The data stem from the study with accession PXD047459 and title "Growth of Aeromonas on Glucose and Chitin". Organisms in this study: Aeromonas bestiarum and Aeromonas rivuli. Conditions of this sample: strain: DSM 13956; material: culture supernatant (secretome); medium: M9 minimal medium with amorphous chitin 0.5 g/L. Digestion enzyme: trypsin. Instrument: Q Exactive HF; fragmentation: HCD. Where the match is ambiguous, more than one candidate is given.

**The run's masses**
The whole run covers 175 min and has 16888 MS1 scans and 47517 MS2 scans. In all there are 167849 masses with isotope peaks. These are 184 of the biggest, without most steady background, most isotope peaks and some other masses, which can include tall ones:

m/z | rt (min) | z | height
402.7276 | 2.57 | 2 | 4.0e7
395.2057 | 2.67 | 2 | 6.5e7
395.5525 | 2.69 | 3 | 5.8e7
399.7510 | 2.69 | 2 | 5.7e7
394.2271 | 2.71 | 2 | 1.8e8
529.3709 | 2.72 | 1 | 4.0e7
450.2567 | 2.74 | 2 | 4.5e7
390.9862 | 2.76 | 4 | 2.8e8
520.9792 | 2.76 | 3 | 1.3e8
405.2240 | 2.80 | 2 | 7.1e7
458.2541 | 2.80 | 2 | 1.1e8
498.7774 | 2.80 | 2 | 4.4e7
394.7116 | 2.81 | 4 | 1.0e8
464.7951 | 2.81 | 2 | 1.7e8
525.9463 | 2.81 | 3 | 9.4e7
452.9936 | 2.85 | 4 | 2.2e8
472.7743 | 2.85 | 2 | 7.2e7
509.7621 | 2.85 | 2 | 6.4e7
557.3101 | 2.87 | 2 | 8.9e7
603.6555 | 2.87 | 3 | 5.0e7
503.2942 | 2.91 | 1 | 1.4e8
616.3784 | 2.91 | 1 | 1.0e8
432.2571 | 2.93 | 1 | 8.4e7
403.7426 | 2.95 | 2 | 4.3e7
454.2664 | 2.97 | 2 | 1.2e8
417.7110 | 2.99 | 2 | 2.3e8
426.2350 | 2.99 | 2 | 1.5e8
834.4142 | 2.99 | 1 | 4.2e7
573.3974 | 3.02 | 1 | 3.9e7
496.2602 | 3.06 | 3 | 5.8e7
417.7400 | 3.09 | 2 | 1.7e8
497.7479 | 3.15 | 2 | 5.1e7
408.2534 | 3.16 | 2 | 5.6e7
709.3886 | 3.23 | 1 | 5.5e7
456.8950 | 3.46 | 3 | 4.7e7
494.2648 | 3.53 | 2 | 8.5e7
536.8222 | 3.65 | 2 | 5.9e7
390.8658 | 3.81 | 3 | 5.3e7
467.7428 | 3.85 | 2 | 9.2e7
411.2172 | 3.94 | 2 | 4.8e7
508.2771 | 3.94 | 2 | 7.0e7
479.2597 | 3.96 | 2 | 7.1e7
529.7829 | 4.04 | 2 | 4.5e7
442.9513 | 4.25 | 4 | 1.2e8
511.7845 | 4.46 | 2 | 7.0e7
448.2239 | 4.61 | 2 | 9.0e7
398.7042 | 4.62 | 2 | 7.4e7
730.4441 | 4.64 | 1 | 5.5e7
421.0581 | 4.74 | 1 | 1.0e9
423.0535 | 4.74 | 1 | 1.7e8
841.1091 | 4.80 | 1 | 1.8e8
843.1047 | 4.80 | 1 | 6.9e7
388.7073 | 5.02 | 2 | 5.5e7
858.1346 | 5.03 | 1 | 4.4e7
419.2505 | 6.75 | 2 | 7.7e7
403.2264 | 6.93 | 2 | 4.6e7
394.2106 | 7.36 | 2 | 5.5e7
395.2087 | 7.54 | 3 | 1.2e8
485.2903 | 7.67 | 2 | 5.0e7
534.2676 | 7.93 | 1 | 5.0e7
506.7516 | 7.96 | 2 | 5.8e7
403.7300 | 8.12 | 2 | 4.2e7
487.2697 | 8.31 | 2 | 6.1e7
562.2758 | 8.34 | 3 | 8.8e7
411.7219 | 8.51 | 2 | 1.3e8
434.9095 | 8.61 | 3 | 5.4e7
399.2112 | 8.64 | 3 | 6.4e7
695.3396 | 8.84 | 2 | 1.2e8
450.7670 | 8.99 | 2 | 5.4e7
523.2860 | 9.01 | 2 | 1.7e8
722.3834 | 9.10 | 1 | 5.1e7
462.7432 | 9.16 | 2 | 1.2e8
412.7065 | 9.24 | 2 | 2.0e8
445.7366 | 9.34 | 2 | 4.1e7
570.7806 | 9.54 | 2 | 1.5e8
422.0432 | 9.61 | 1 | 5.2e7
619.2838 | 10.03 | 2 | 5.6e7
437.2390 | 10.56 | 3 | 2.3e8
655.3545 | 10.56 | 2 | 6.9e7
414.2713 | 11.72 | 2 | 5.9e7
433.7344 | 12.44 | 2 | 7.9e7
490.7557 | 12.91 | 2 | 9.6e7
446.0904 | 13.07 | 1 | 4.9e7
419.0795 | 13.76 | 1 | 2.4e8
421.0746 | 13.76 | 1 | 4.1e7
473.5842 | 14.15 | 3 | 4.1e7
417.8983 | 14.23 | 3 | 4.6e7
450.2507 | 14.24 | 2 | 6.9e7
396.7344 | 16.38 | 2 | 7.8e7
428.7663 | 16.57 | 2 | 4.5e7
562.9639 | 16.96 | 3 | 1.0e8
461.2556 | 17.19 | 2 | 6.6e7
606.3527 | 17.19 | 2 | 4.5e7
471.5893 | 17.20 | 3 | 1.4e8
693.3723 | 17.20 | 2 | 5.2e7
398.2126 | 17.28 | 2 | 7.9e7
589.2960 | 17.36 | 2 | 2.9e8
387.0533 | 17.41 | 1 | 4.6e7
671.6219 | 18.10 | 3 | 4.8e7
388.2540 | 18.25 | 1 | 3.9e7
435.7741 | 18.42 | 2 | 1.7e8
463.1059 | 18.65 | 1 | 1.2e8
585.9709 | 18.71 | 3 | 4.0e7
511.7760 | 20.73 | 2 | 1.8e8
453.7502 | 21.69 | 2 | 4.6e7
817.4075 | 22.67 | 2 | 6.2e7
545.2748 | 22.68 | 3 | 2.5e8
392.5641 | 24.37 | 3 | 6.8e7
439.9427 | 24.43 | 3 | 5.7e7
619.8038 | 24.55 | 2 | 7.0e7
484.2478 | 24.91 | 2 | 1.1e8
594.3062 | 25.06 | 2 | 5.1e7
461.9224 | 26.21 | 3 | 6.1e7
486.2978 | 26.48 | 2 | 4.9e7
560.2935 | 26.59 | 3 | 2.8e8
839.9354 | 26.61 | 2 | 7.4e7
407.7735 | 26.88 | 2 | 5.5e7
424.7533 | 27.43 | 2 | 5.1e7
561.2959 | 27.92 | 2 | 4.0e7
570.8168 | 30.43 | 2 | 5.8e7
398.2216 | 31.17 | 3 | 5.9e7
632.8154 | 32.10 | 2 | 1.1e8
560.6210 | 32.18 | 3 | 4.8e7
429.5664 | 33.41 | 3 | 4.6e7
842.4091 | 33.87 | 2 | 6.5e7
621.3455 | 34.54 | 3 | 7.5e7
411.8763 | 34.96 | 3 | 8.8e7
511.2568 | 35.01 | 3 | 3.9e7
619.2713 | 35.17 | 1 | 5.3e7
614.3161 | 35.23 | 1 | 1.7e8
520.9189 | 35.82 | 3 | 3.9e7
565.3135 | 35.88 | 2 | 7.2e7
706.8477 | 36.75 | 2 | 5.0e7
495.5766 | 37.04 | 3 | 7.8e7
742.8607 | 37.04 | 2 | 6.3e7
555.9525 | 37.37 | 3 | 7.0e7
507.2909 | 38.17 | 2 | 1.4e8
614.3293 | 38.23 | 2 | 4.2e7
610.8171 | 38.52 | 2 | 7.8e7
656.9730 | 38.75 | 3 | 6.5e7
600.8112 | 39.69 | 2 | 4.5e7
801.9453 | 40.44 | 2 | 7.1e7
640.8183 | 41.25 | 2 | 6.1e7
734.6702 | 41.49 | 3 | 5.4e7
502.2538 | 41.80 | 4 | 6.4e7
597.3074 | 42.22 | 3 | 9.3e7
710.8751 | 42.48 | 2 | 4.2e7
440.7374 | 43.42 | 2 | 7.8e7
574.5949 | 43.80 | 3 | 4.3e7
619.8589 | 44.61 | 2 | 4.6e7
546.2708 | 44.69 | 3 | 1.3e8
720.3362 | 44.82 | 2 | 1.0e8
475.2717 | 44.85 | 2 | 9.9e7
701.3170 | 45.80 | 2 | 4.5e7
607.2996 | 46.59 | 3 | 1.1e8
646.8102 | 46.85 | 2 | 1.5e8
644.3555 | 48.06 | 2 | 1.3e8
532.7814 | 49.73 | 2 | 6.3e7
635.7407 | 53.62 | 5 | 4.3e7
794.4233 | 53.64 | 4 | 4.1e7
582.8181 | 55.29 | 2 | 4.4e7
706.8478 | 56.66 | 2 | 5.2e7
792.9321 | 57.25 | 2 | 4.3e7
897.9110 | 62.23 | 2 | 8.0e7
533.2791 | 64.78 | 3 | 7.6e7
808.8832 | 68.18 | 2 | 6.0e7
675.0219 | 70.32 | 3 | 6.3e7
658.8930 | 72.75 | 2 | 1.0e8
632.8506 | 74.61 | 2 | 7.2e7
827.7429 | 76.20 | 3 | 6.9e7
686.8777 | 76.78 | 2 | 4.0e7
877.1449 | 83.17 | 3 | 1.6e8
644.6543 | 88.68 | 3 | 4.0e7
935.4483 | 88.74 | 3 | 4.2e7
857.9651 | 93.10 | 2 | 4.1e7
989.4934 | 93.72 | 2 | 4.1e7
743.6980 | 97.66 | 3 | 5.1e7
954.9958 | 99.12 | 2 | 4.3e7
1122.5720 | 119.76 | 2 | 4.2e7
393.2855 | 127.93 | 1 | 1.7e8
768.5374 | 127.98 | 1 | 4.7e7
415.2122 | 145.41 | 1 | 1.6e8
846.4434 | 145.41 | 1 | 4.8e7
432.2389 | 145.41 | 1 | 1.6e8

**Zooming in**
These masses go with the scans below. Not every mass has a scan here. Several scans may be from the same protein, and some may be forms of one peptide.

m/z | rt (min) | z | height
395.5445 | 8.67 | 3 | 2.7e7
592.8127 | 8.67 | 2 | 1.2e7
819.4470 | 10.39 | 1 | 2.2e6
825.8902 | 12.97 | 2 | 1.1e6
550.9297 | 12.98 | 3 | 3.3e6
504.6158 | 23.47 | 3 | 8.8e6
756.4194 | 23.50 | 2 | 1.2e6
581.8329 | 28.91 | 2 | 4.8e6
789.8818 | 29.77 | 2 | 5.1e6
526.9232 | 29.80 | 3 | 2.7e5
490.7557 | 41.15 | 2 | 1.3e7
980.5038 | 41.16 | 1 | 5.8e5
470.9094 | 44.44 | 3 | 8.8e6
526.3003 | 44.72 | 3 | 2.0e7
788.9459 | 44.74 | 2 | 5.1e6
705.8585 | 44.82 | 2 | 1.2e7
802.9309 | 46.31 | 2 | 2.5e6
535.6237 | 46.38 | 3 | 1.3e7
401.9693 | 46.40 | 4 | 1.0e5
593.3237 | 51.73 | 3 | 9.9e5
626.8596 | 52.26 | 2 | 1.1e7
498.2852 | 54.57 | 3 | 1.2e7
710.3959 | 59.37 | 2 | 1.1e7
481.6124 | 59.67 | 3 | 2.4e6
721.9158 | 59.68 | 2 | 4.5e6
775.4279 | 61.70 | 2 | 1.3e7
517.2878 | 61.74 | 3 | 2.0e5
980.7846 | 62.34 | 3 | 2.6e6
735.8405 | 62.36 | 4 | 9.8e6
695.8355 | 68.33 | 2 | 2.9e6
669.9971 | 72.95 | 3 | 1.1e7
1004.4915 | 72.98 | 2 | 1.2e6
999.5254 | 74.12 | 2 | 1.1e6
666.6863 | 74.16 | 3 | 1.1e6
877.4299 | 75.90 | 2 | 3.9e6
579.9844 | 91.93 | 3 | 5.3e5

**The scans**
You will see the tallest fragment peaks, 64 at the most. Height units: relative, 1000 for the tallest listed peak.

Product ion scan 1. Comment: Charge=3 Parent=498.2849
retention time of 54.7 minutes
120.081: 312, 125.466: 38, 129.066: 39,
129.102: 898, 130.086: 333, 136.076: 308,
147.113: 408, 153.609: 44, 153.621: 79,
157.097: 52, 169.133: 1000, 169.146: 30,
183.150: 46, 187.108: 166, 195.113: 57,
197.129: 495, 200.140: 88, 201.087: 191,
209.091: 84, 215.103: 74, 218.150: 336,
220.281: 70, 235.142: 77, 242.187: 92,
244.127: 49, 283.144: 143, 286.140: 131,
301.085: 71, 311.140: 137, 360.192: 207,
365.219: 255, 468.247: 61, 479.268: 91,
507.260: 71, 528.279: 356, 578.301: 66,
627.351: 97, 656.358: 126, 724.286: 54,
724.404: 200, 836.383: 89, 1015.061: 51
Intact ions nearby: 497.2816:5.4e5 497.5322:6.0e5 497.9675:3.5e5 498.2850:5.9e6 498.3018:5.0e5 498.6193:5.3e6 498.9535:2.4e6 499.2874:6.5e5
Putative IDs: {"IKEVGELPVYFAK": "uncertain, 55%", "IKDVAELPVYFAK": "uncertain, 45%"}
Source protein: a variant or close relative of beta-N-acetylhexosaminidase (OB959_02565, A0AAW7HT26, Aeromonas bestiarum), if the peptide is right
Fragment assignments (top candidate):
- y(1) +K, 147.11
- y(2) +A, 218.15
- y(3) +F, 365.22
- y(4) +Y, 528.28
- y(5) +V, 627.35
- y(6) +P, 724.40
- b(2) +IK, 242.19
- b(6), 656.36
- y(1)-18, 129.10
- y(1)-17, 130.09
- y(2)-18, 200.14
- int(EVG), 286.14
- int(PVY), 360.19
- int(PVYF), 507.26
- int(PVYFA), 578.30
- imm(F), 120.08
- imm(Y), 136.08

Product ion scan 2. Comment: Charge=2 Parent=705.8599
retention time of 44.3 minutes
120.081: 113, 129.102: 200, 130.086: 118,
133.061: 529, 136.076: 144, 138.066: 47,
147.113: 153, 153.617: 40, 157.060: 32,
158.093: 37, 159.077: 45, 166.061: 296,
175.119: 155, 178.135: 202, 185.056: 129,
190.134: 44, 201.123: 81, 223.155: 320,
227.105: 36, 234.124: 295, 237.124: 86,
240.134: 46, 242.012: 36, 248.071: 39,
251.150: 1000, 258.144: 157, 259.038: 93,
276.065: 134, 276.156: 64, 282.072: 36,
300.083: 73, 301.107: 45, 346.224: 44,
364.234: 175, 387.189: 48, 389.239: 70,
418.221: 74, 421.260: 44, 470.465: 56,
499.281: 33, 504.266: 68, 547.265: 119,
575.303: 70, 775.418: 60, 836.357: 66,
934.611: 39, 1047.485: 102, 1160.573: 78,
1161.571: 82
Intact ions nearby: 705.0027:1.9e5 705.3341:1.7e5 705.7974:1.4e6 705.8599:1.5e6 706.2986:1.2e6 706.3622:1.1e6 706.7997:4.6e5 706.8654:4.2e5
Putative IDs: {"LHLGLTNDEGWR": "secure, 99%"}
Source protein: beta-N-acetylhexosaminidase (OB959_02565, A0AAW7HT26, Aeromonas bestiarum)
Fragment assignments:
- y(1) +R, 175.12
- y(3) +GW, 418.22
- y(4) +E, 547.27
- y(9), 1047.49
- y(10) +L, 1160.57
- b(2) +LH, 251.15
- b(3) +L, 364.23
- b(4) +G, 421.26
- y(1)-17, 158.09
- b(3)-18, 346.22
- a(2), 223.16
- y(10) 13C, 1161.57

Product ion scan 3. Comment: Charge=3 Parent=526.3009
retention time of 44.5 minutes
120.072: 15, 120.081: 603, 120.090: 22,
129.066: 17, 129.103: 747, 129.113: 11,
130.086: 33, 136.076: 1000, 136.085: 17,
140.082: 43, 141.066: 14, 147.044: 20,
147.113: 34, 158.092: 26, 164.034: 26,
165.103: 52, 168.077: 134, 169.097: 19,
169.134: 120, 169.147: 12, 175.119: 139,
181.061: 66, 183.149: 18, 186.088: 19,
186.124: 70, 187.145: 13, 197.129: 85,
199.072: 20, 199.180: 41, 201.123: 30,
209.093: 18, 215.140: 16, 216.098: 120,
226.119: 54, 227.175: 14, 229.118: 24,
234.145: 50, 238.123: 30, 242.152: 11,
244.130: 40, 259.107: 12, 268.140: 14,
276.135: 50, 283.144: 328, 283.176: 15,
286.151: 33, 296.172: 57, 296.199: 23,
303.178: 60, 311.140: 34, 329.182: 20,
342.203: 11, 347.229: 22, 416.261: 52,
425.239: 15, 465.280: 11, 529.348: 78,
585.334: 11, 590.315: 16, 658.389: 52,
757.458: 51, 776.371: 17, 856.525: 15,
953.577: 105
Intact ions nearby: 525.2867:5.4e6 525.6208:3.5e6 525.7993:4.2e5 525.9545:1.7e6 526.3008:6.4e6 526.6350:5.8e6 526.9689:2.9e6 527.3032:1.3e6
Putative IDs: {"YFQGKPVVELIQR": "secure, 99%"}
Source protein: Small ribosomal subunit protein uS8 (rpsH, A0AAP4JF55, Aeromonas bestiarum)
Fragment assignments:
- y(1) +R, 175.12
- y(2) +Q, 303.18
- y(3) +I, 416.26
- y(4) +L, 529.35
- y(5) +E, 658.39
- y(6) +V, 757.46
- y(7) +V, 856.53
- y(8) +P, 953.58
- b(2) +YF, 311.14
- y(1)-17, 158.09
- y(2)-17, 286.15
- a(2), 283.14
- int(PV-28), 169.13
- int(QG), 186.09
- int(GK), 186.12
- int(PV), 197.13
- int(LI-28), 199.18
- int(VE-28), 201.12
- int(LI), 227.18
- int(VE), 229.12
- int(IQ), 242.15
- int(FQ), 276.14
- int(GKP), 283.18
- int(PVV), 296.20
- int(VEL), 342.20
- int(PVVE), 425.24
- imm(F), 120.08
- imm(R), 129.11
- imm(Y), 136.08

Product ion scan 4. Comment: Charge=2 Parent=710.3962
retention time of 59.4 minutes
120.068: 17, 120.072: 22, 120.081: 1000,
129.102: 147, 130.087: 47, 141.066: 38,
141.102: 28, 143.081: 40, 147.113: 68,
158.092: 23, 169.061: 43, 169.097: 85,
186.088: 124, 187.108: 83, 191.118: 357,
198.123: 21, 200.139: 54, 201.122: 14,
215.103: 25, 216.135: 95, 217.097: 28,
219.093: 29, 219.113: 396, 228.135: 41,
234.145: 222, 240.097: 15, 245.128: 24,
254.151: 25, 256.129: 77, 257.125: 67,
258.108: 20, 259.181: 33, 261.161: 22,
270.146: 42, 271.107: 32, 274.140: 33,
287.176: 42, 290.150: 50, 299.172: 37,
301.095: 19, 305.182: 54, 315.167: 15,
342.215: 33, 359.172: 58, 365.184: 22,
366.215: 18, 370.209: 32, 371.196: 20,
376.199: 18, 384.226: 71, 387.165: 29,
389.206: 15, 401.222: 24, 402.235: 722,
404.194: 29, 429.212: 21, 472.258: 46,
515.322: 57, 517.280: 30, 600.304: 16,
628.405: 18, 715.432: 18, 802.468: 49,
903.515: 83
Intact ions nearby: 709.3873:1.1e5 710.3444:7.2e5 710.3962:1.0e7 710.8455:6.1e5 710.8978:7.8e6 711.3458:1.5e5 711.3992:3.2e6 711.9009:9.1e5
Putative IDs: {"FAANLTSSLLPASK": "secure, 99%"}
Source protein: beta-N-acetylhexosaminidase (OB959_02565, A0AAW7HT26, Aeromonas bestiarum)
Fragment assignments:
- y(1) +K, 147.11
- y(2) +S, 234.15
- y(3) +A, 305.18
- y(4) +P, 402.24
- y(5) +L, 515.32
- y(6) +L, 628.41
- y(7) +S, 715.43
- y(8) +S, 802.47
- y(9) +T, 903.52
- b(2) +FA, 219.11
- b(3) +A, 290.15
- b(4) +N, 404.19
- b(5) +L, 517.28
- y(1)-18, 129.10
- y(1)-17, 130.09
- y(2)-18, 216.14
- y(3)-18, 287.18
- y(4)-18, 384.23
- b(4)-17, 387.17
- a(2), 191.12
- a(4), 376.20
- int(PA-28), 141.10
- int(AA), 143.08
- int(AN-28), 158.09
- int(PA), 169.10
- int(AN), 186.09
- int(NL-28), 200.14
- int(SL), 201.12
- int(NL), 228.14
- int(PAS), 256.13
- int(AAN), 257.13
- int(ANL), 299.17
- int(AANL), 370.21
- int(LTSS), 389.21
- imm(F), 120.08

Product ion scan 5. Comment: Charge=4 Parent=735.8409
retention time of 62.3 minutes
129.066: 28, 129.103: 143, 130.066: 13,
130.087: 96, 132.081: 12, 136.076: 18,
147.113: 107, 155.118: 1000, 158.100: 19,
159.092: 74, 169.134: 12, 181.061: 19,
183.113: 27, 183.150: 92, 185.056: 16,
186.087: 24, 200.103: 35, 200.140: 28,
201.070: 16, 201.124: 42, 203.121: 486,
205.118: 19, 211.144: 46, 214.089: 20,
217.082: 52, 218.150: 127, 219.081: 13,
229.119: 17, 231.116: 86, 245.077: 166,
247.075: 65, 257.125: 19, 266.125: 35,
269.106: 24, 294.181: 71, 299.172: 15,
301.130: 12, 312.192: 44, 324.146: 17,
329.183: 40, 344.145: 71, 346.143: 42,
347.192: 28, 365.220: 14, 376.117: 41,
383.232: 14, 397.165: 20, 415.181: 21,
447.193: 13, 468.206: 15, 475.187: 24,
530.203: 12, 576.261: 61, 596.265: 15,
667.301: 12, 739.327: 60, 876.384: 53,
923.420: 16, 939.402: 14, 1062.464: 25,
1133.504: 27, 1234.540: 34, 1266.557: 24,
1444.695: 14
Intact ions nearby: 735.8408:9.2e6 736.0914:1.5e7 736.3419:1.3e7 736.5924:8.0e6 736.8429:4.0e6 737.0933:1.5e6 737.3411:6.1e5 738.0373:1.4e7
Putative IDs: {"VMDEVAQMHQAAGQPLTAWHYGGDEAK": "secure, 99%"}
Source protein: beta-N-acetylhexosaminidase (OB959_02565, A0AAW7HT26, Aeromonas bestiarum)
Fragment assignments:
- y(1) +K, 147.11
- y(2) +A, 218.15
- y(3) +E, 347.19
- y(6) +GGD, 576.26
- y(7) +Y, 739.33
- y(8) +H, 876.38
- y(9) +W, 1062.46
- y(10) +A, 1133.50
- y(11) +T, 1234.54
- y(13) +PL, 1444.70
- b(2) +VM, 231.12
- b(3) +D, 346.14
- b(4) +E, 475.19
- y(1)-18, 129.10
- y(1)-17, 130.09
- y(2)-18, 200.14
- y(2)-17, 201.12
- y(3)-18, 329.18
- a(2), 203.12
- a(4), 447.19
- int(AAG), 200.10
- int(AGQ), 257.13
- int(PLT-18), 294.18
- int(VAQ), 299.17
- int(PLT), 312.19
- int(DEV), 344.15
- int(MDE), 376.12
- int(PLTA), 383.23
- int(QMH), 397.17
- int(DEVA), 415.18
- int(AQMH), 468.21
- imm(Y), 136.08
- imm(W), 159.09

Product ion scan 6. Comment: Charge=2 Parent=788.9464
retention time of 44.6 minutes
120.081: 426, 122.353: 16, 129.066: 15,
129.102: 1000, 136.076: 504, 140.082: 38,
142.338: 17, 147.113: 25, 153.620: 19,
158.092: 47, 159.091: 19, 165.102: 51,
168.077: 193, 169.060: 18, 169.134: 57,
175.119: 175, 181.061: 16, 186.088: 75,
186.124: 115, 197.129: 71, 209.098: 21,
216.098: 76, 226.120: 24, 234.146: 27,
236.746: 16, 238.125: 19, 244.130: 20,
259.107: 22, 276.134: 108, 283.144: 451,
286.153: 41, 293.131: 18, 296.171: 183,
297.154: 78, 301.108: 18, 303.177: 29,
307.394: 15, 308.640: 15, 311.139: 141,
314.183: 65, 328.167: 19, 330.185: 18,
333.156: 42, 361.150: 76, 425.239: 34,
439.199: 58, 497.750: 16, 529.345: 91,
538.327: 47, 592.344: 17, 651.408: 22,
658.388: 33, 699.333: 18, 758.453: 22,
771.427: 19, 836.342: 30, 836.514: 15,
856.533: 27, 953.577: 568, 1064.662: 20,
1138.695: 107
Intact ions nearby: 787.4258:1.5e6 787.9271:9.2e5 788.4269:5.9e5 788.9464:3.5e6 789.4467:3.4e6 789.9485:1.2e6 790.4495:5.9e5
The same neutral mass as scan 3, in a different charge state and at about the same time. The peaks in common include that scan's b(2), y(1), y(2), y(4), y(5), y(7) and y(8).
Putative IDs: {"YFQGKPVVELIQR": "secure, 99%"}
Source protein: Small ribosomal subunit protein uS8 (rpsH, A0AAP4JF55, Aeromonas bestiarum)
Fragment assignments:
- y(1) +R, 175.12
- y(2) +Q, 303.18
- y(4) +LI, 529.35
- y(5) +E, 658.39
- y(7) +VV, 856.53
- y(8) +P, 953.58
- y(10) +GK, 1138.70
- b(2) +YF, 311.14
- b(3) +Q, 439.20
- y(1)-17, 158.09
- y(2)-17, 286.15
- b(2)-18, 293.13
- a(2), 283.14
- int(PV-28), 169.13
- int(QG), 186.09
- int(GK), 186.12
- int(PV), 197.13
- int(FQ), 276.13
- int(QGK), 314.18
- int(FQG), 333.16
- int(PVVE), 425.24
- int(PVVEL), 538.33
- int(PVVELI), 651.41
- imm(F), 120.08
- imm(Y), 136.08

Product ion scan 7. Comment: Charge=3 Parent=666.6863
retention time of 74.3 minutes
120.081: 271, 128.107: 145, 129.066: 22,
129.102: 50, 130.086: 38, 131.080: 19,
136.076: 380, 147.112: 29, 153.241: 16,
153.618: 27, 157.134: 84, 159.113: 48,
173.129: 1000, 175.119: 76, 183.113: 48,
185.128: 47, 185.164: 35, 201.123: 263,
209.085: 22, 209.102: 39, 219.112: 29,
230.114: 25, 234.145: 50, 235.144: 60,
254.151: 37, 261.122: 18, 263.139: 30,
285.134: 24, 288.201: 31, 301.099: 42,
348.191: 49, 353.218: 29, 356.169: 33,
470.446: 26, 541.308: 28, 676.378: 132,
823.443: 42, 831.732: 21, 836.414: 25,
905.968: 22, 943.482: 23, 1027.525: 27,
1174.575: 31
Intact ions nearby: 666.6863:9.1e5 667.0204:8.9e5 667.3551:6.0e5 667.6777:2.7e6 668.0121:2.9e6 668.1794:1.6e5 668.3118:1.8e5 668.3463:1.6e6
Putative IDs: {"LAYVSVQQGTQFPYQLR": "probable, 90%"}
Source protein: Tol-Pal system protein TolB (tolB, A0AAP4JDH9, Aeromonas bestiarum)
Fragment assignments:
- y(1) +R, 175.12
- y(2) +L, 288.20
- y(5) +PYQ, 676.38
- y(6) +F, 823.44
- b(2) +LA, 185.13
- b(3) +Y, 348.19
- a(2), 157.13
- imm(F), 120.08
- imm(Y), 136.08

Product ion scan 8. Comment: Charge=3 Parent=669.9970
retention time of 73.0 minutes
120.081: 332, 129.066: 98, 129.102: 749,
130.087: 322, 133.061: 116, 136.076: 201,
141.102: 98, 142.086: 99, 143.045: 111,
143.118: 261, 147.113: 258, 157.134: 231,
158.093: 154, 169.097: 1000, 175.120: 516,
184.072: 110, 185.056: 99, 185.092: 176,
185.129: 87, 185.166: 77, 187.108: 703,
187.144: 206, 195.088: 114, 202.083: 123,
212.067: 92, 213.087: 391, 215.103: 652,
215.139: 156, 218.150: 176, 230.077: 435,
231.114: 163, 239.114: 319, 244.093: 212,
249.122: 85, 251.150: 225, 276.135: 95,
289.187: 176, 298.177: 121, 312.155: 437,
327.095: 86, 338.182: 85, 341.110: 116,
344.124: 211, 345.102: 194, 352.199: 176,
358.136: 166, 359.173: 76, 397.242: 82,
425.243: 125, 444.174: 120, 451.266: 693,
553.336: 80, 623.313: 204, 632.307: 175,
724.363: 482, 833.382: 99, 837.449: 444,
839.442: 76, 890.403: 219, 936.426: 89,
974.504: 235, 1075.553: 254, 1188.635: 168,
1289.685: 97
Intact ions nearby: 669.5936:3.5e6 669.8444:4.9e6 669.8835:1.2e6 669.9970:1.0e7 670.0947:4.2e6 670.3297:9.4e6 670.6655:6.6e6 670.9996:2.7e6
Putative IDs: {"VDNDQFTITHLTGDLYR": "secure, 99%"}
Source protein: beta-N-acetylhexosaminidase (OB959_02565, A0AAW7HT26, Aeromonas bestiarum)
Fragment assignments:
- y(1) +R, 175.12
- y(2) +Y, 338.18
- y(3) +L, 451.27
- y(5) +GD, 623.31
- y(6) +T, 724.36
- y(7) +L, 837.45
- y(8) +H, 974.50
- y(9) +T, 1075.55
- y(10) +I, 1188.64
- y(11) +T, 1289.69
- b(2) +VD, 215.10
- b(4) +ND, 444.17
- y(1)-17, 158.09
- a(2), 187.11
- int(DND), 345.10
- int(ITH), 352.20
- int(NDQ), 358.14
- imm(F), 120.08
- imm(Y), 136.08

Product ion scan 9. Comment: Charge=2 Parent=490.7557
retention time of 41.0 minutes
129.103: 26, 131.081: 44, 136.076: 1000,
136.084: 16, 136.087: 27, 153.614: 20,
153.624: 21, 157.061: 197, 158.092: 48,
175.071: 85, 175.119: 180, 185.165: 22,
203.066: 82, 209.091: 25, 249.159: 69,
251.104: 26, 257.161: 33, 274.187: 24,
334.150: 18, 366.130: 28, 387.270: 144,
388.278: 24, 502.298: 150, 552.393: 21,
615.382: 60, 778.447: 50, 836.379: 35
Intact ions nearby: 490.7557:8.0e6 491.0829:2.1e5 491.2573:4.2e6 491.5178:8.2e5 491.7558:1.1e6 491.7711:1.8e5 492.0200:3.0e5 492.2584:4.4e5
Putative IDs: {"SDYIDLVR": "secure, 99%"}
Source protein: beta-N-acetylhexosaminidase (OB959_02565, A0AAW7HT26, Aeromonas bestiarum)
Fragment assignments:
- y(1) +R, 175.12
- y(2) +V, 274.19
- y(3) +L, 387.27
- y(4) +D, 502.30
- y(5) +I, 615.38
- y(6) +Y, 778.45
- b(2) +SD, 203.07
- b(3) +Y, 366.13
- y(1)-17, 158.09
- y(2)-17, 257.16
- a(2), 175.07
- imm(Y), 136.08

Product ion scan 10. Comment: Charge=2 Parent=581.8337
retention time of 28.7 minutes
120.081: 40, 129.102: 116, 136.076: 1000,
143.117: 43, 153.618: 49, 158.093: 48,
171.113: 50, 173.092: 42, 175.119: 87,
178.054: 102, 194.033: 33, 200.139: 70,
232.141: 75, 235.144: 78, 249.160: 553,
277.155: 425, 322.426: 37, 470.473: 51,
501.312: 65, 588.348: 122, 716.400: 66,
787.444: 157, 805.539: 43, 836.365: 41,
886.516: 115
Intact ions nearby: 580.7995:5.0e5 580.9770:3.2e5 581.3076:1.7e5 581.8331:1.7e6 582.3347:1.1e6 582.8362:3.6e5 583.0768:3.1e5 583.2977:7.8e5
Putative IDs: {"LYVAQSGLVGR": "secure, 99%"}
Source protein: Membrane protein insertase YidC (yidC, A0ABT7Q2X3, Aeromonas bestiarum)
Fragment assignments:
- y(1) +R, 175.12
- y(2) +G, 232.14
- y(5) +GLV, 501.31
- y(6) +S, 588.35
- y(7) +Q, 716.40
- y(8) +A, 787.44
- y(9) +V, 886.52
- b(2) +LY, 277.16
- y(1)-17, 158.09
- a(2), 249.16
- int(VA-28), 143.12
- int(VA), 171.11
- imm(Y), 136.08

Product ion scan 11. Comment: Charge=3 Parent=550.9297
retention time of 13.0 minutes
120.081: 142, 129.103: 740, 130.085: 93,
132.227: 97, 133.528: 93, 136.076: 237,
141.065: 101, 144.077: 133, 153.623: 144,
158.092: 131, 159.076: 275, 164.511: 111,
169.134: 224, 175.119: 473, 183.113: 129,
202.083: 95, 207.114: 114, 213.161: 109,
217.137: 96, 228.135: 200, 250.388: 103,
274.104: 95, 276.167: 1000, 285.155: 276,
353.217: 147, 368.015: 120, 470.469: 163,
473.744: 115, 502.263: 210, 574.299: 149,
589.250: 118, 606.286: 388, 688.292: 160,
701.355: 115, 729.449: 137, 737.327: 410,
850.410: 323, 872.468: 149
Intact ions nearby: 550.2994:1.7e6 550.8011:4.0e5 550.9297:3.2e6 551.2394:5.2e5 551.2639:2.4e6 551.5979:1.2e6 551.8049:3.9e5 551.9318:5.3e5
Putative IDs: {"TKDDNNILMNSETR": "probable, 90%"}
Source protein: beta-N-acetylhexosaminidase (OB959_02565, A0AAW7HT26, Aeromonas bestiarum)
Fragment assignments:
- y(1) +R, 175.12
- y(2) +T, 276.17
- y(5) +NSE, 606.29
- y(6) +M, 737.33
- y(7) +L, 850.41
- b(6), 688.29
- y(1)-17, 158.09

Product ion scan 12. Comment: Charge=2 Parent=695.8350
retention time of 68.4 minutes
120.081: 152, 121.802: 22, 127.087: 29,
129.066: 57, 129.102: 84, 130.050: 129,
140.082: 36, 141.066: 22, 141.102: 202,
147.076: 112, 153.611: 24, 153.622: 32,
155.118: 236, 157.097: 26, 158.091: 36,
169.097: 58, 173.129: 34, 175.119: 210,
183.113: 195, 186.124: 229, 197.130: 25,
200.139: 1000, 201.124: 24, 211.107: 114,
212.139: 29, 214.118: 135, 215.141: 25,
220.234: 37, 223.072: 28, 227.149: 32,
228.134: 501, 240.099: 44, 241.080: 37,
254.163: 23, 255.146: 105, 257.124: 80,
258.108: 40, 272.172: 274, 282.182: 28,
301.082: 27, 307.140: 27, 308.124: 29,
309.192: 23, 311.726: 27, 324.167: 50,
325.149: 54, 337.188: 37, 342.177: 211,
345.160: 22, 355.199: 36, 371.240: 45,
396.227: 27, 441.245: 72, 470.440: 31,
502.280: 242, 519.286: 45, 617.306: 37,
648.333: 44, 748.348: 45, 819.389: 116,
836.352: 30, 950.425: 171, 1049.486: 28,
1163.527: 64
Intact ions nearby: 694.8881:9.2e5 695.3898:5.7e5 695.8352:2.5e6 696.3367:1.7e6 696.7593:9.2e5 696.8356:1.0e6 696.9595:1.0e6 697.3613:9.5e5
Putative IDs: {"NINVMAMDMVPR": "secure, 99%"}
Source protein: NAD(P) transhydrogenase subunit alpha (OB935_11945, A0AAW7I274, Aeromonas bestiarum)
Fragment assignments:
- y(1) +R, 175.12
- y(2) +P, 272.17
- y(3) +V, 371.24
- y(4) +M, 502.28
- y(5) +D, 617.31
- y(6) +M, 748.35
- y(7) +A, 819.39
- y(8) +M, 950.43
- y(9) +V, 1049.49
- y(10) +N, 1163.53
- b(2) +NI, 228.13
- b(3) +N, 342.18
- b(4) +V, 441.25
- y(1)-17, 158.09
- y(2)-18, 254.16
- y(2)-17, 255.15
- b(2)-17, 211.11
- b(3)-18, 324.17
- b(3)-17, 325.15
- a(2), 200.14
- int(NV-28), 186.12
- int(VP), 197.13
- int(NV), 214.12
- int(NVM), 345.16

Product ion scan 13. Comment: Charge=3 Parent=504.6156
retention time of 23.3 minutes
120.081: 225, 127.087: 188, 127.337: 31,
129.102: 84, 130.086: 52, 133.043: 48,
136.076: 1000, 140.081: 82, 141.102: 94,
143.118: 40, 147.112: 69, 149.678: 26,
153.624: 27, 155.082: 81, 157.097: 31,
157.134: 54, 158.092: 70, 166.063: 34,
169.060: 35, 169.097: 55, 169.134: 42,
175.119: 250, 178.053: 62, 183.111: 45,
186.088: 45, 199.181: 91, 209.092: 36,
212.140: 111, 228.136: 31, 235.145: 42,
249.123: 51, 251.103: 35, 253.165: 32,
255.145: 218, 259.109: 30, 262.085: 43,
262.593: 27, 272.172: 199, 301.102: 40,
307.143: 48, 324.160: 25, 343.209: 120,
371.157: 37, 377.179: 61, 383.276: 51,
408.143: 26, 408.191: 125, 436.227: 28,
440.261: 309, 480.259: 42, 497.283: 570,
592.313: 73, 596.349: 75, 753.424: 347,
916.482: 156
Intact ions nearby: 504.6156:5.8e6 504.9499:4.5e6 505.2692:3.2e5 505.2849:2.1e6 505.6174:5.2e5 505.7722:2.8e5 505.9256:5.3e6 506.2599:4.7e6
Putative IDs: {"IIRPSADYVGPAPR": "secure, 99%"}
Source protein: Citrate synthase (prpC, A0AAW7IE45, Aeromonas bestiarum)
Fragment assignments:
- y(1) +R, 175.12
- y(2) +P, 272.17
- y(3) +A, 343.21
- y(4) +P, 440.26
- y(5) +G, 497.28
- y(6) +V, 596.35
- b(3) +IIR, 383.28
- b(7), 753.42
- b(8) +Y, 916.48
- y(1)-17, 158.09
- y(2)-17, 255.15
- y(5)-17, 480.26
- a(2), 199.18
- int(GP-28), 127.09
- int(VG-28), 129.10
- int(PA-28), 141.10
- int(GP), 155.08
- int(VG), 157.10
- int(PA), 169.10
- int(PSAD), 371.16
- imm(Y), 136.08

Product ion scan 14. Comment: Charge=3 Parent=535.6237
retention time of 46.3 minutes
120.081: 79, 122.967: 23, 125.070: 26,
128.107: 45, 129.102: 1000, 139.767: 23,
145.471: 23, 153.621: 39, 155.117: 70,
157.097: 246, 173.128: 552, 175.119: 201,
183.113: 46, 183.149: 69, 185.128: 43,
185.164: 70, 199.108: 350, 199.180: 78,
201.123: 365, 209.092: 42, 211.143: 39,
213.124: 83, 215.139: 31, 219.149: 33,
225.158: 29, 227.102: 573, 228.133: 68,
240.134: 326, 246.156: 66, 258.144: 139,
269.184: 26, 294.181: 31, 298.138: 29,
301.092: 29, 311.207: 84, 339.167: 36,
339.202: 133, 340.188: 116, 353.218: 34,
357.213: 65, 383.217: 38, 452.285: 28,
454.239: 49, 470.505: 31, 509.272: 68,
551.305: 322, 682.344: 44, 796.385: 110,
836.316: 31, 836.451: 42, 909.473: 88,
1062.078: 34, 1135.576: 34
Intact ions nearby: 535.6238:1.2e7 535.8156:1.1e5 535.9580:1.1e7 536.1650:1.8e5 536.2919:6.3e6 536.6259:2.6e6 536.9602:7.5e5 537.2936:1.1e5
Putative IDs: {"GVTVIPEINMPAHAR": "secure, 99%"}
Source protein: beta-N-acetylhexosaminidase (OB959_02565, A0AAW7HT26, Aeromonas bestiarum)
Fragment assignments:
- y(1) +R, 175.12
- y(2) +A, 246.16
- y(3) +H, 383.22
- y(5) +PA, 551.31
- y(6) +M, 682.34
- y(7) +N, 796.39
- y(8) +I, 909.47
- y(10) +PE, 1135.58
- b(2) +GV, 157.10
- b(3) +T, 258.14
- b(4) +V, 357.21
- b(3)-18, 240.13
- b(4)-18, 339.20
- b(5)-18, 452.29
- a(2), 129.10
- int(VT-28), 173.13
- int(VT-18), 183.11
- int(IP-28), 183.15
- int(PE-28), 199.11
- int(VT), 201.12
- int(PE-18), 209.09
- int(IP), 211.14
- int(PE), 227.10
- int(IN), 228.13
- int(IPE), 340.19

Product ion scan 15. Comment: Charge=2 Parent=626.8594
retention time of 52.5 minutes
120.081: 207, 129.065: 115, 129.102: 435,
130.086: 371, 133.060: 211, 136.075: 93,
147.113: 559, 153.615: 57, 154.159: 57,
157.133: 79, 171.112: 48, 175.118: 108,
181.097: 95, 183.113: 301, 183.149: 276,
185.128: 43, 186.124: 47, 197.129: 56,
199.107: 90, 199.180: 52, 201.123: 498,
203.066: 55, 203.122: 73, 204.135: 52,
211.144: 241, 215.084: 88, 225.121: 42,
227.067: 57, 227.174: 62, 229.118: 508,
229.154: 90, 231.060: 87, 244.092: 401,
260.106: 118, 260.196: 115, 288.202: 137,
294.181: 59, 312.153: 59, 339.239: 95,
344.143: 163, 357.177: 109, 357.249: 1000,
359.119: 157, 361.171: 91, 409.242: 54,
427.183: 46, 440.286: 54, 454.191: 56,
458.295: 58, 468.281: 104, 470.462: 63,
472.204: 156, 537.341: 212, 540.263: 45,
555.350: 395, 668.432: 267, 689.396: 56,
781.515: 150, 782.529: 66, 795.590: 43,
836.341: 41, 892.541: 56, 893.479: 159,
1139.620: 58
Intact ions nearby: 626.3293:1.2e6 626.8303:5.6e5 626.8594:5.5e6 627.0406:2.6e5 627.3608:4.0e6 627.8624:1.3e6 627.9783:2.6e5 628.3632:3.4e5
Putative IDs: {"IDDQILPTPLK": "secure, 99%"}
Source protein: beta-N-acetylhexosaminidase (OB959_02565, A0AAW7HT26, Aeromonas bestiarum)
Fragment assignments:
- y(1) +K, 147.11
- y(2) +L, 260.20
- y(3) +P, 357.25
- y(4) +T, 458.30
- y(5) +P, 555.35
- y(6) +L, 668.43
- y(7) +I, 781.52
- y(10) +DDQ, 1139.62
- b(2) +ID, 229.12
- b(3) +D, 344.14
- b(4) +Q, 472.20
- y(1)-18, 129.10
- y(1)-17, 130.09
- y(3)-18, 339.24
- y(4)-18, 440.29
- y(5)-18, 537.34
- y(8)-17, 892.54
- b(4)-18, 454.19
- a(2), 201.12
- int(PT-28), 171.11
- int(PT-18), 181.10
- int(LP-28), 183.15
- int(PT), 199.11
- int(IL-28), 199.18
- int(DD-28), 203.07
- int(LP), 211.14
- int(IL), 227.17
- int(DD), 231.06
- int(DQ), 244.09
- int(DQI), 357.18
- int(DDQ), 359.12
- int(LPTP), 409.24

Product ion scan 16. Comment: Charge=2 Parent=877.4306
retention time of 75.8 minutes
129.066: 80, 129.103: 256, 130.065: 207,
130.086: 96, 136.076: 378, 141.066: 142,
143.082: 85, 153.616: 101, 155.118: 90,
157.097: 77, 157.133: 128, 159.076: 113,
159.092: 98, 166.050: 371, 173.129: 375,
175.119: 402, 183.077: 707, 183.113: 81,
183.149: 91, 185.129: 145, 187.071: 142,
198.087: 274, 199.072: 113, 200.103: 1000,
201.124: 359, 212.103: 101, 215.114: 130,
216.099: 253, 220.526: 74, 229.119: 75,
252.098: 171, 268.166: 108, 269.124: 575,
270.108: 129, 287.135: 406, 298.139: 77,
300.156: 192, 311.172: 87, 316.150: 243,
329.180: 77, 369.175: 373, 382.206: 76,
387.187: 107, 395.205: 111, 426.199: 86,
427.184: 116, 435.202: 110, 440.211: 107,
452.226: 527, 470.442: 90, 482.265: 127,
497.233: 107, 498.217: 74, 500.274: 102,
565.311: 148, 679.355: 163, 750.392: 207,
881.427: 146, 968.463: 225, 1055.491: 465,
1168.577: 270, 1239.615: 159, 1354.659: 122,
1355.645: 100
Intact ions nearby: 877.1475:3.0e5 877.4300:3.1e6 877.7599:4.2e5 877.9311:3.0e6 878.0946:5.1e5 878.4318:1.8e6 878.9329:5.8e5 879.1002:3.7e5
Putative IDs: {"AQSLDALSSMANIGGYR": "secure, 99%"}
Source protein: NAD(P) transhydrogenase subunit alpha (OB935_11945, A0AAW7I274, Aeromonas bestiarum)
Fragment assignments:
- y(1) +R, 175.12
- y(3) +GY, 395.21
- y(4) +G, 452.23
- y(5) +I, 565.31
- y(6) +N, 679.36
- y(7) +A, 750.39
- y(8) +M, 881.43
- y(9) +S, 968.46
- y(10) +S, 1055.49
- y(11) +L, 1168.58
- y(12) +A, 1239.62
- y(13) +D, 1354.66
- b(2) +AQ, 200.10
- b(3) +S, 287.14
- y(4)-17, 435.20
- b(2)-17, 183.08
- b(3)-18, 269.12
- b(3)-17, 270.11
- b(4)-18, 382.21
- b(5)-18, 497.23
- b(5)-17, 498.22
- int(AL-28), 157.13
- int(DA-28), 159.08
- int(SL-28), 173.13
- int(SL-18), 183.11
- int(AL), 185.13
- int(DA), 187.07
- int(QS-18), 198.09
- int(SL), 201.12
- int(QS), 216.10
- int(LD), 229.12
- int(SLD-18), 298.14
- int(LDA), 300.16
- int(QSL-18), 311.17
- int(SLD), 316.15
- int(QSL), 329.18
- int(SLDA), 387.19
- imm(Y), 136.08

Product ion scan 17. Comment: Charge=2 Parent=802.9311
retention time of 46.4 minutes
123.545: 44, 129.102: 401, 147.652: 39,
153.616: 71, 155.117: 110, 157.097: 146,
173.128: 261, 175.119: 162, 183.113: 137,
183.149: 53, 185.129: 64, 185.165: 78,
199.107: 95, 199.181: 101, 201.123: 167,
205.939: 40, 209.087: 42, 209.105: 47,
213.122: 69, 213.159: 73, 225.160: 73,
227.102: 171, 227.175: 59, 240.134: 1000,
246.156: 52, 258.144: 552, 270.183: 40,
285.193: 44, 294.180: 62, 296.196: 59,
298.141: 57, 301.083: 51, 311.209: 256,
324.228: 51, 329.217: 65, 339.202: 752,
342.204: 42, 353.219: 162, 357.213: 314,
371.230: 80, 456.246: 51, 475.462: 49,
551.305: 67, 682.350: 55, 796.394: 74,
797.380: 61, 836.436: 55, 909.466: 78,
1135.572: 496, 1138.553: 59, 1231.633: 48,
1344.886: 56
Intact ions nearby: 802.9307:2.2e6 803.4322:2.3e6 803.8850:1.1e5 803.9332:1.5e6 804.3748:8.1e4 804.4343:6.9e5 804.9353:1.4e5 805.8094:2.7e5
The same neutral mass as scan 14, in a different charge state and at about the same time. The peaks in common include scan 14's b(4), y(1), y(2), y(5), y(6), y(7), y(8) and y(10).
Putative IDs: {"GVTVIPEINMPAHAR": "secure, 99%"}
Source protein: beta-N-acetylhexosaminidase (OB959_02565, A0AAW7HT26, Aeromonas bestiarum)
Fragment assignments:
- y(1) +R, 175.12
- y(2) +A, 246.16
- y(5) +PAH, 551.31
- y(6) +M, 682.35
- y(7) +N, 796.39
- y(8) +I, 909.47
- y(10) +PE, 1135.57
- b(2) +GV, 157.10
- b(3) +T, 258.14
- b(4) +V, 357.21
- y(11)-17, 1231.63
- b(3)-18, 240.13
- b(4)-18, 339.20
- a(2), 129.10
- a(4), 329.22
- int(VT-28), 173.13
- int(VT-18), 183.11
- int(VI-28), 185.17
- int(PE-28), 199.11
- int(VT), 201.12
- int(AH), 209.11
- int(VI), 213.16
- int(PE), 227.10

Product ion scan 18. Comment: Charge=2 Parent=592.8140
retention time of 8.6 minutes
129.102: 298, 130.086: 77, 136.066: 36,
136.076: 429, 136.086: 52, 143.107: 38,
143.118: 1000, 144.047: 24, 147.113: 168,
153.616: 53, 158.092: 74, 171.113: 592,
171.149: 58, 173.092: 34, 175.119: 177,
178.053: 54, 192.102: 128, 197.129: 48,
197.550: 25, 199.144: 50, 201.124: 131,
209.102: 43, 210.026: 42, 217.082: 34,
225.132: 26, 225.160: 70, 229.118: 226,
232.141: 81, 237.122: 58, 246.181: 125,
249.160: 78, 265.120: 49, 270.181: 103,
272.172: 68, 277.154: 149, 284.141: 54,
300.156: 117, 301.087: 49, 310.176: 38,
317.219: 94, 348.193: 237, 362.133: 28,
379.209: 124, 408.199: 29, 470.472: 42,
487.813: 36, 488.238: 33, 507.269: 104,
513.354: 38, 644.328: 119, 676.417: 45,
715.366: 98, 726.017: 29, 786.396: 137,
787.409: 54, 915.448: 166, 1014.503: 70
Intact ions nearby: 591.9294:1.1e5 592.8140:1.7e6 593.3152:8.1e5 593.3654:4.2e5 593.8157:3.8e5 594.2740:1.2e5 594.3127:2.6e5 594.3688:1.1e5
Putative IDs: {"AVVEAAHQFGR": "secure, 99%"}
Source protein: NAD(P) transhydrogenase subunit alpha (OB935_11945, A0AAW7I274, Aeromonas bestiarum)
Fragment assignments:
- y(1) +R, 175.12
- y(2) +G, 232.14
- y(3) +F, 379.21
- y(4) +Q, 507.27
- y(5) +H, 644.33
- y(6) +A, 715.37
- y(7) +A, 786.40
- y(8) +E, 915.45
- y(9) +V, 1014.50
- b(2) +AV, 171.11
- b(3) +V, 270.18
- y(1)-17, 158.09
- a(2), 143.12
- int(VV-28), 171.15
- int(VV), 199.14
- int(VE-28), 201.12
- int(AH), 209.10
- int(VE), 229.12
- int(VEA), 300.16
- int(AAHQ), 408.20

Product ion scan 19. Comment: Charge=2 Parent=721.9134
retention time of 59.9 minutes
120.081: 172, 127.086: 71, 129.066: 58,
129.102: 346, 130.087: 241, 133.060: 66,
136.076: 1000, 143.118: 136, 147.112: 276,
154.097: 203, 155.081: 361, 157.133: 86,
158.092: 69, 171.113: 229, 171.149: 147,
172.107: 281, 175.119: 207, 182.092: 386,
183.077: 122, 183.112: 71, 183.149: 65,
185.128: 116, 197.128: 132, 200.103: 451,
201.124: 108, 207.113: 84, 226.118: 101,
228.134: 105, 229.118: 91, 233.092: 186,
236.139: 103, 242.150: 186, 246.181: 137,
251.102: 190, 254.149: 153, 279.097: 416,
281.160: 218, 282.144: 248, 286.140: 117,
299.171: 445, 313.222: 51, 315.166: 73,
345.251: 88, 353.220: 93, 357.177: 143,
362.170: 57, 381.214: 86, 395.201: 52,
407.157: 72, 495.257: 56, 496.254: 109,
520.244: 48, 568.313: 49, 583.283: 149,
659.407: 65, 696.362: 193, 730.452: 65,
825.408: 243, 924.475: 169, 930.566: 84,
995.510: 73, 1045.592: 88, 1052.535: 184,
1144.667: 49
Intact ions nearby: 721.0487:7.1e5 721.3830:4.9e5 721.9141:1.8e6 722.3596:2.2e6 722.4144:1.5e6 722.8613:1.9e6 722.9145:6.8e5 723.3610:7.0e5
Putative IDs: {"QAVVDSLASNLVVK": "secure, 99%"}
Source protein: beta-N-acetylhexosaminidase (OB959_02565, A0AAW7HT26, Aeromonas bestiarum)
Fragment assignments:
- y(1) +K, 147.11
- y(2) +V, 246.18
- y(3) +V, 345.25
- y(6) +SNL, 659.41
- y(7) +A, 730.45
- y(9) +SL, 930.57
- y(10) +D, 1045.59
- y(11) +V, 1144.67
- b(2) +QA, 200.10
- b(3) +V, 299.17
- y(1)-18, 129.10
- y(1)-17, 130.09
- b(2)-18, 182.09
- b(2)-17, 183.08
- b(3)-18, 281.16
- b(3)-17, 282.14
- b(4)-17, 381.21
- b(5)-18, 495.26
- b(6)-17, 583.28
- b(7)-17, 696.36
- a(2), 172.11
- int(SNL), 315.17

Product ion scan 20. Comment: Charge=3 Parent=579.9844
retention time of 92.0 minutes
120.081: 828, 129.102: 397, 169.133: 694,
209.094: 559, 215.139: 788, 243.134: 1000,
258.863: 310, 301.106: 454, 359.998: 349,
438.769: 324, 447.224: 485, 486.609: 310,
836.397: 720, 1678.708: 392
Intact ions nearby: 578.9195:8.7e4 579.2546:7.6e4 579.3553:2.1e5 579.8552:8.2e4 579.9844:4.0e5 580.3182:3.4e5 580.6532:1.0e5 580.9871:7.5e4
Putative IDs: {"LEIPGLPELTQ[Deamidated]VGSQR": "uncertain, 50%"}
Source protein: a variant or close relative of beta-N-acetylhexosaminidase (OB959_02565, A0AAW7HT26, Aeromonas bestiarum), if the peptide is right
Fragment assignments:
- y(4), 447.22
- b(2) +LE, 243.13
- a(2), 215.14

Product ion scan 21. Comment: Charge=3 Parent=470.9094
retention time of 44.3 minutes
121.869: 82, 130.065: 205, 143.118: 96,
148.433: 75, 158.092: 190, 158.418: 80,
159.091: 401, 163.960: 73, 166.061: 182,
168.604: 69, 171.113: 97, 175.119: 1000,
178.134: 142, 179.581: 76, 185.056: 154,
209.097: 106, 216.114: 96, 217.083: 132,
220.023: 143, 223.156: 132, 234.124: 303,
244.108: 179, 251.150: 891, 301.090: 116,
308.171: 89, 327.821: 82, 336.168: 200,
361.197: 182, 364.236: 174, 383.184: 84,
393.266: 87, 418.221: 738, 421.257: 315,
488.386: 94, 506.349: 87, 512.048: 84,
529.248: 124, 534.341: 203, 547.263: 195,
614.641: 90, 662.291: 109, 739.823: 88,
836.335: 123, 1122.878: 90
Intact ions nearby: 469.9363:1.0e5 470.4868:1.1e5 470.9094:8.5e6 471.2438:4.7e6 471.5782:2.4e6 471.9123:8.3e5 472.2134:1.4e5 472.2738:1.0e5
The same neutral mass as scan 2, in a different charge state and at about the same time. Shared peaks include scan 2's b(2), b(3), b(4), y(1), y(3) and y(4).
Putative IDs: {"LHLGLTNDEGWR": "secure, 99%"}
Source protein: beta-N-acetylhexosaminidase (OB959_02565, A0AAW7HT26, Aeromonas bestiarum)
Fragment assignments:
- y(1) +R, 175.12
- y(2) +W, 361.20
- y(3) +G, 418.22
- y(4) +E, 547.26
- y(5) +D, 662.29
- b(2) +LH, 251.15
- b(3) +L, 364.24
- b(4) +G, 421.26
- b(5) +L, 534.34
- y(1)-17, 158.09
- y(4)-18, 529.25
- a(2), 223.16
- a(5), 506.35
- int(LG-28), 143.12
- int(LG), 171.11
- int(GW-28), 216.11
- int(GW), 244.11
- int(HLG), 308.17
- imm(W), 159.09

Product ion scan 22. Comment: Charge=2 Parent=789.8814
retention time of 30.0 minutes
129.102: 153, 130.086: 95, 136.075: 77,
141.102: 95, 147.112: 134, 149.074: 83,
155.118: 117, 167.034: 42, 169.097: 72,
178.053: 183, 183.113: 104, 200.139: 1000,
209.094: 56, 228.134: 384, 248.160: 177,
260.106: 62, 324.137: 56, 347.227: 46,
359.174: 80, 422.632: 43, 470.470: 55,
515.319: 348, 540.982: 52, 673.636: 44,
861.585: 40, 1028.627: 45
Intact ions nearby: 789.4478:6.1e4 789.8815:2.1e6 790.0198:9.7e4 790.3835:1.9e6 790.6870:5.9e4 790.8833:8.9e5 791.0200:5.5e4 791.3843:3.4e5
Putative IDs: {"NIMQGGGYQDPAVTK": "probable, 90%"}
Source protein: a variant or close relative of beta-N-acetylhexosaminidase (OB959_02565, A0AAW7HT26, Aeromonas bestiarum)
Fragment assignments:
- y(1) +K, 147.11
- y(2) +T, 248.16
- y(3) +V, 347.23
- y(5) +PA, 515.32
- b(2) +NI, 228.13
- b(3) +M, 359.17
- y(1)-18, 129.10
- y(1)-17, 130.09
- a(2), 200.14
- int(PA-28), 141.10
- int(PA), 169.10
- int(MQ), 260.11
- imm(Y), 136.08

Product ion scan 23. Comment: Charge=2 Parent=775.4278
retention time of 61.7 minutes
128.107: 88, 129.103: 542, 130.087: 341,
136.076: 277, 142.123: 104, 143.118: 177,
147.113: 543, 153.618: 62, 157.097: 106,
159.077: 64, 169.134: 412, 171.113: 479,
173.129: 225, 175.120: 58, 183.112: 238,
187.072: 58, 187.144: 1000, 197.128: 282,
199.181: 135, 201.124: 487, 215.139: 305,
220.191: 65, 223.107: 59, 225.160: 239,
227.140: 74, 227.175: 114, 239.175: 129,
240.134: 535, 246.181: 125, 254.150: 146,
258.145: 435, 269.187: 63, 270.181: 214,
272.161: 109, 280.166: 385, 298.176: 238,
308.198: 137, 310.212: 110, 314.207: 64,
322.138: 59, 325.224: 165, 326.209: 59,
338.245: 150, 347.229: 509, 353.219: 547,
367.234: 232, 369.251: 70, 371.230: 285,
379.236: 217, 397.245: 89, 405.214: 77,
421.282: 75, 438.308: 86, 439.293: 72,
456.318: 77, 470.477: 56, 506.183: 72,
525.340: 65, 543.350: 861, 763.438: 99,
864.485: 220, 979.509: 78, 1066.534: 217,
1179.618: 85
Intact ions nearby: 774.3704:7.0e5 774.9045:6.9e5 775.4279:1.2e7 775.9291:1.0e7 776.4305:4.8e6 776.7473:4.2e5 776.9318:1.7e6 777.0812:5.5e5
Putative IDs: {"LGVTLSDTGYPVTVK": "secure, 99%"}
Source protein: beta-N-acetylhexosaminidase (OB959_02565, A0AAW7HT26, Aeromonas bestiarum)
Fragment assignments:
- y(1) +K, 147.11
- y(2) +V, 246.18
- y(3) +T, 347.23
- y(5) +PV, 543.35
- y(7) +GY, 763.44
- y(8) +T, 864.49
- y(9) +D, 979.51
- y(10) +S, 1066.53
- y(11) +L, 1179.62
- b(2) +LG, 171.11
- b(3) +V, 270.18
- b(4) +T, 371.23
- y(1)-18, 129.10
- y(1)-17, 130.09
- y(5)-18, 525.34
- b(4)-18, 353.22
- a(2), 143.12
- int(GVT-18), 240.13
- int(GVT), 258.15
- int(PVT-18), 280.17
- int(PVT), 298.18
- int(VTL), 314.21
- int(TGY), 322.14
- int(PVTV), 397.25
- imm(Y), 136.08

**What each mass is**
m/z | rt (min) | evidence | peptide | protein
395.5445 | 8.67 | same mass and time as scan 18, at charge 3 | AVVEAAHQFGR | NAD(P) transhydrogenase subunit alpha (A0AAW7I274)
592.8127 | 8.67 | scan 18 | AVVEAAHQFGR | NAD(P) transhydrogenase subunit alpha (A0AAW7I274)
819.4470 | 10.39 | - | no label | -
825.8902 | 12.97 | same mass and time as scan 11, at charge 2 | TKDDNNILMNSETR | beta-N-acetylhexosaminidase (A0AAW7HT26)
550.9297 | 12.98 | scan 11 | TKDDNNILMNSETR | beta-N-acetylhexosaminidase (A0AAW7HT26)
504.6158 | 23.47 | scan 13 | IIRPSADYVGPAPR | prpC
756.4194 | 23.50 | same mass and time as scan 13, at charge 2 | IIRPSADYVGPAPR | prpC
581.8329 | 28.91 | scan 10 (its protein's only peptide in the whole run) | LYVAQSGLVGR | yidC (rests on one peptide)
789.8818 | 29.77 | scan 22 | NIMQGGGYQDPAVTK | a variant or close relative of beta-N-acetylhexosaminidase (A0AAW7HT26)
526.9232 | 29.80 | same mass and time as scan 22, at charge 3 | NIMQGGGYQDPAVTK | a variant or close relative of beta-N-acetylhexosaminidase (A0AAW7HT26)
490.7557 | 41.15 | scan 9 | SDYIDLVR | beta-N-acetylhexosaminidase (A0AAW7HT26)
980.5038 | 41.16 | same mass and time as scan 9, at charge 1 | SDYIDLVR | beta-N-acetylhexosaminidase (A0AAW7HT26)
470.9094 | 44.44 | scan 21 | LHLGLTNDEGWR | beta-N-acetylhexosaminidase (A0AAW7HT26)
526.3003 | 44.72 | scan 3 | YFQGKPVVELIQR | rpsH
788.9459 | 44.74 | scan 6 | YFQGKPVVELIQR | rpsH
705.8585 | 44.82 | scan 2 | LHLGLTNDEGWR | beta-N-acetylhexosaminidase (A0AAW7HT26)
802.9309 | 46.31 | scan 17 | GVTVIPEINMPAHAR | beta-N-acetylhexosaminidase (A0AAW7HT26)
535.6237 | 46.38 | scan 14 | GVTVIPEINMPAHAR | beta-N-acetylhexosaminidase (A0AAW7HT26)
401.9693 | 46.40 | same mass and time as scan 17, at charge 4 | GVTVIPEINMPAHAR | beta-N-acetylhexosaminidase (A0AAW7HT26)
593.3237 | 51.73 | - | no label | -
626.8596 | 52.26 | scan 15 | IDDQILPTPLK | beta-N-acetylhexosaminidase (A0AAW7HT26)
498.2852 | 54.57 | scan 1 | IKEVGELPVYFAK (uncertain) | a variant or close relative of beta-N-acetylhexosaminidase (A0AAW7HT26), if the peptide is right
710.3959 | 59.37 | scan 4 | FAANLTSSLLPASK | beta-N-acetylhexosaminidase (A0AAW7HT26)
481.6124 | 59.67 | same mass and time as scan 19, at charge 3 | QAVVDSLASNLVVK | beta-N-acetylhexosaminidase (A0AAW7HT26)
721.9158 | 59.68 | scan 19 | QAVVDSLASNLVVK | beta-N-acetylhexosaminidase (A0AAW7HT26)
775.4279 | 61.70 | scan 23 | LGVTLSDTGYPVTVK | beta-N-acetylhexosaminidase (A0AAW7HT26)
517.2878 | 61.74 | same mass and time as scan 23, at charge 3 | LGVTLSDTGYPVTVK | beta-N-acetylhexosaminidase (A0AAW7HT26)
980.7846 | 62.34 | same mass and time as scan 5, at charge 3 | VMDEVAQMHQAAGQPLTAWHYGGDEAK | beta-N-acetylhexosaminidase (A0AAW7HT26)
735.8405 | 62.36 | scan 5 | VMDEVAQMHQAAGQPLTAWHYGGDEAK | beta-N-acetylhexosaminidase (A0AAW7HT26)
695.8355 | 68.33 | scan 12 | NINVMAMDMVPR | NAD(P) transhydrogenase subunit alpha (A0AAW7I274)
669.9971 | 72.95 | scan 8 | VDNDQFTITHLTGDLYR | beta-N-acetylhexosaminidase (A0AAW7HT26)
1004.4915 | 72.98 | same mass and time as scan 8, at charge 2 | VDNDQFTITHLTGDLYR | beta-N-acetylhexosaminidase (A0AAW7HT26)
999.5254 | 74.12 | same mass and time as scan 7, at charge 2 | LAYVSVQQGTQFPYQLR | tolB
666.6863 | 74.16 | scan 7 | LAYVSVQQGTQFPYQLR | tolB
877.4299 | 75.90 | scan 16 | AQSLDALSSMANIGGYR | NAD(P) transhydrogenase subunit alpha (A0AAW7I274)
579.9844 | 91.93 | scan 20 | LEIPGLPELTQ[Deamidated]VGSQR (only a guess) | a variant or close relative of beta-N-acetylhexosaminidase (A0AAW7HT26), if the peptide is right

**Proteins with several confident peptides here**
- Scans 2, 4, 5, 8, 9, 11, 14, 15, 17, 19, 21, 22 and 23: 11 peptides of beta-N-acetylhexosaminidase (OB959_02565, A0AAW7HT26, Aeromonas bestiarum) or of its close relatives. Scans 1 and 20 may belong here too.
- Scans 12, 16 and 18: 3 peptides of NAD(P) transhydrogenase subunit alpha (OB935_11945, A0AAW7I274, Aeromonas bestiarum). These scans cover residues 107-118 and 122-149 of its 507 residues.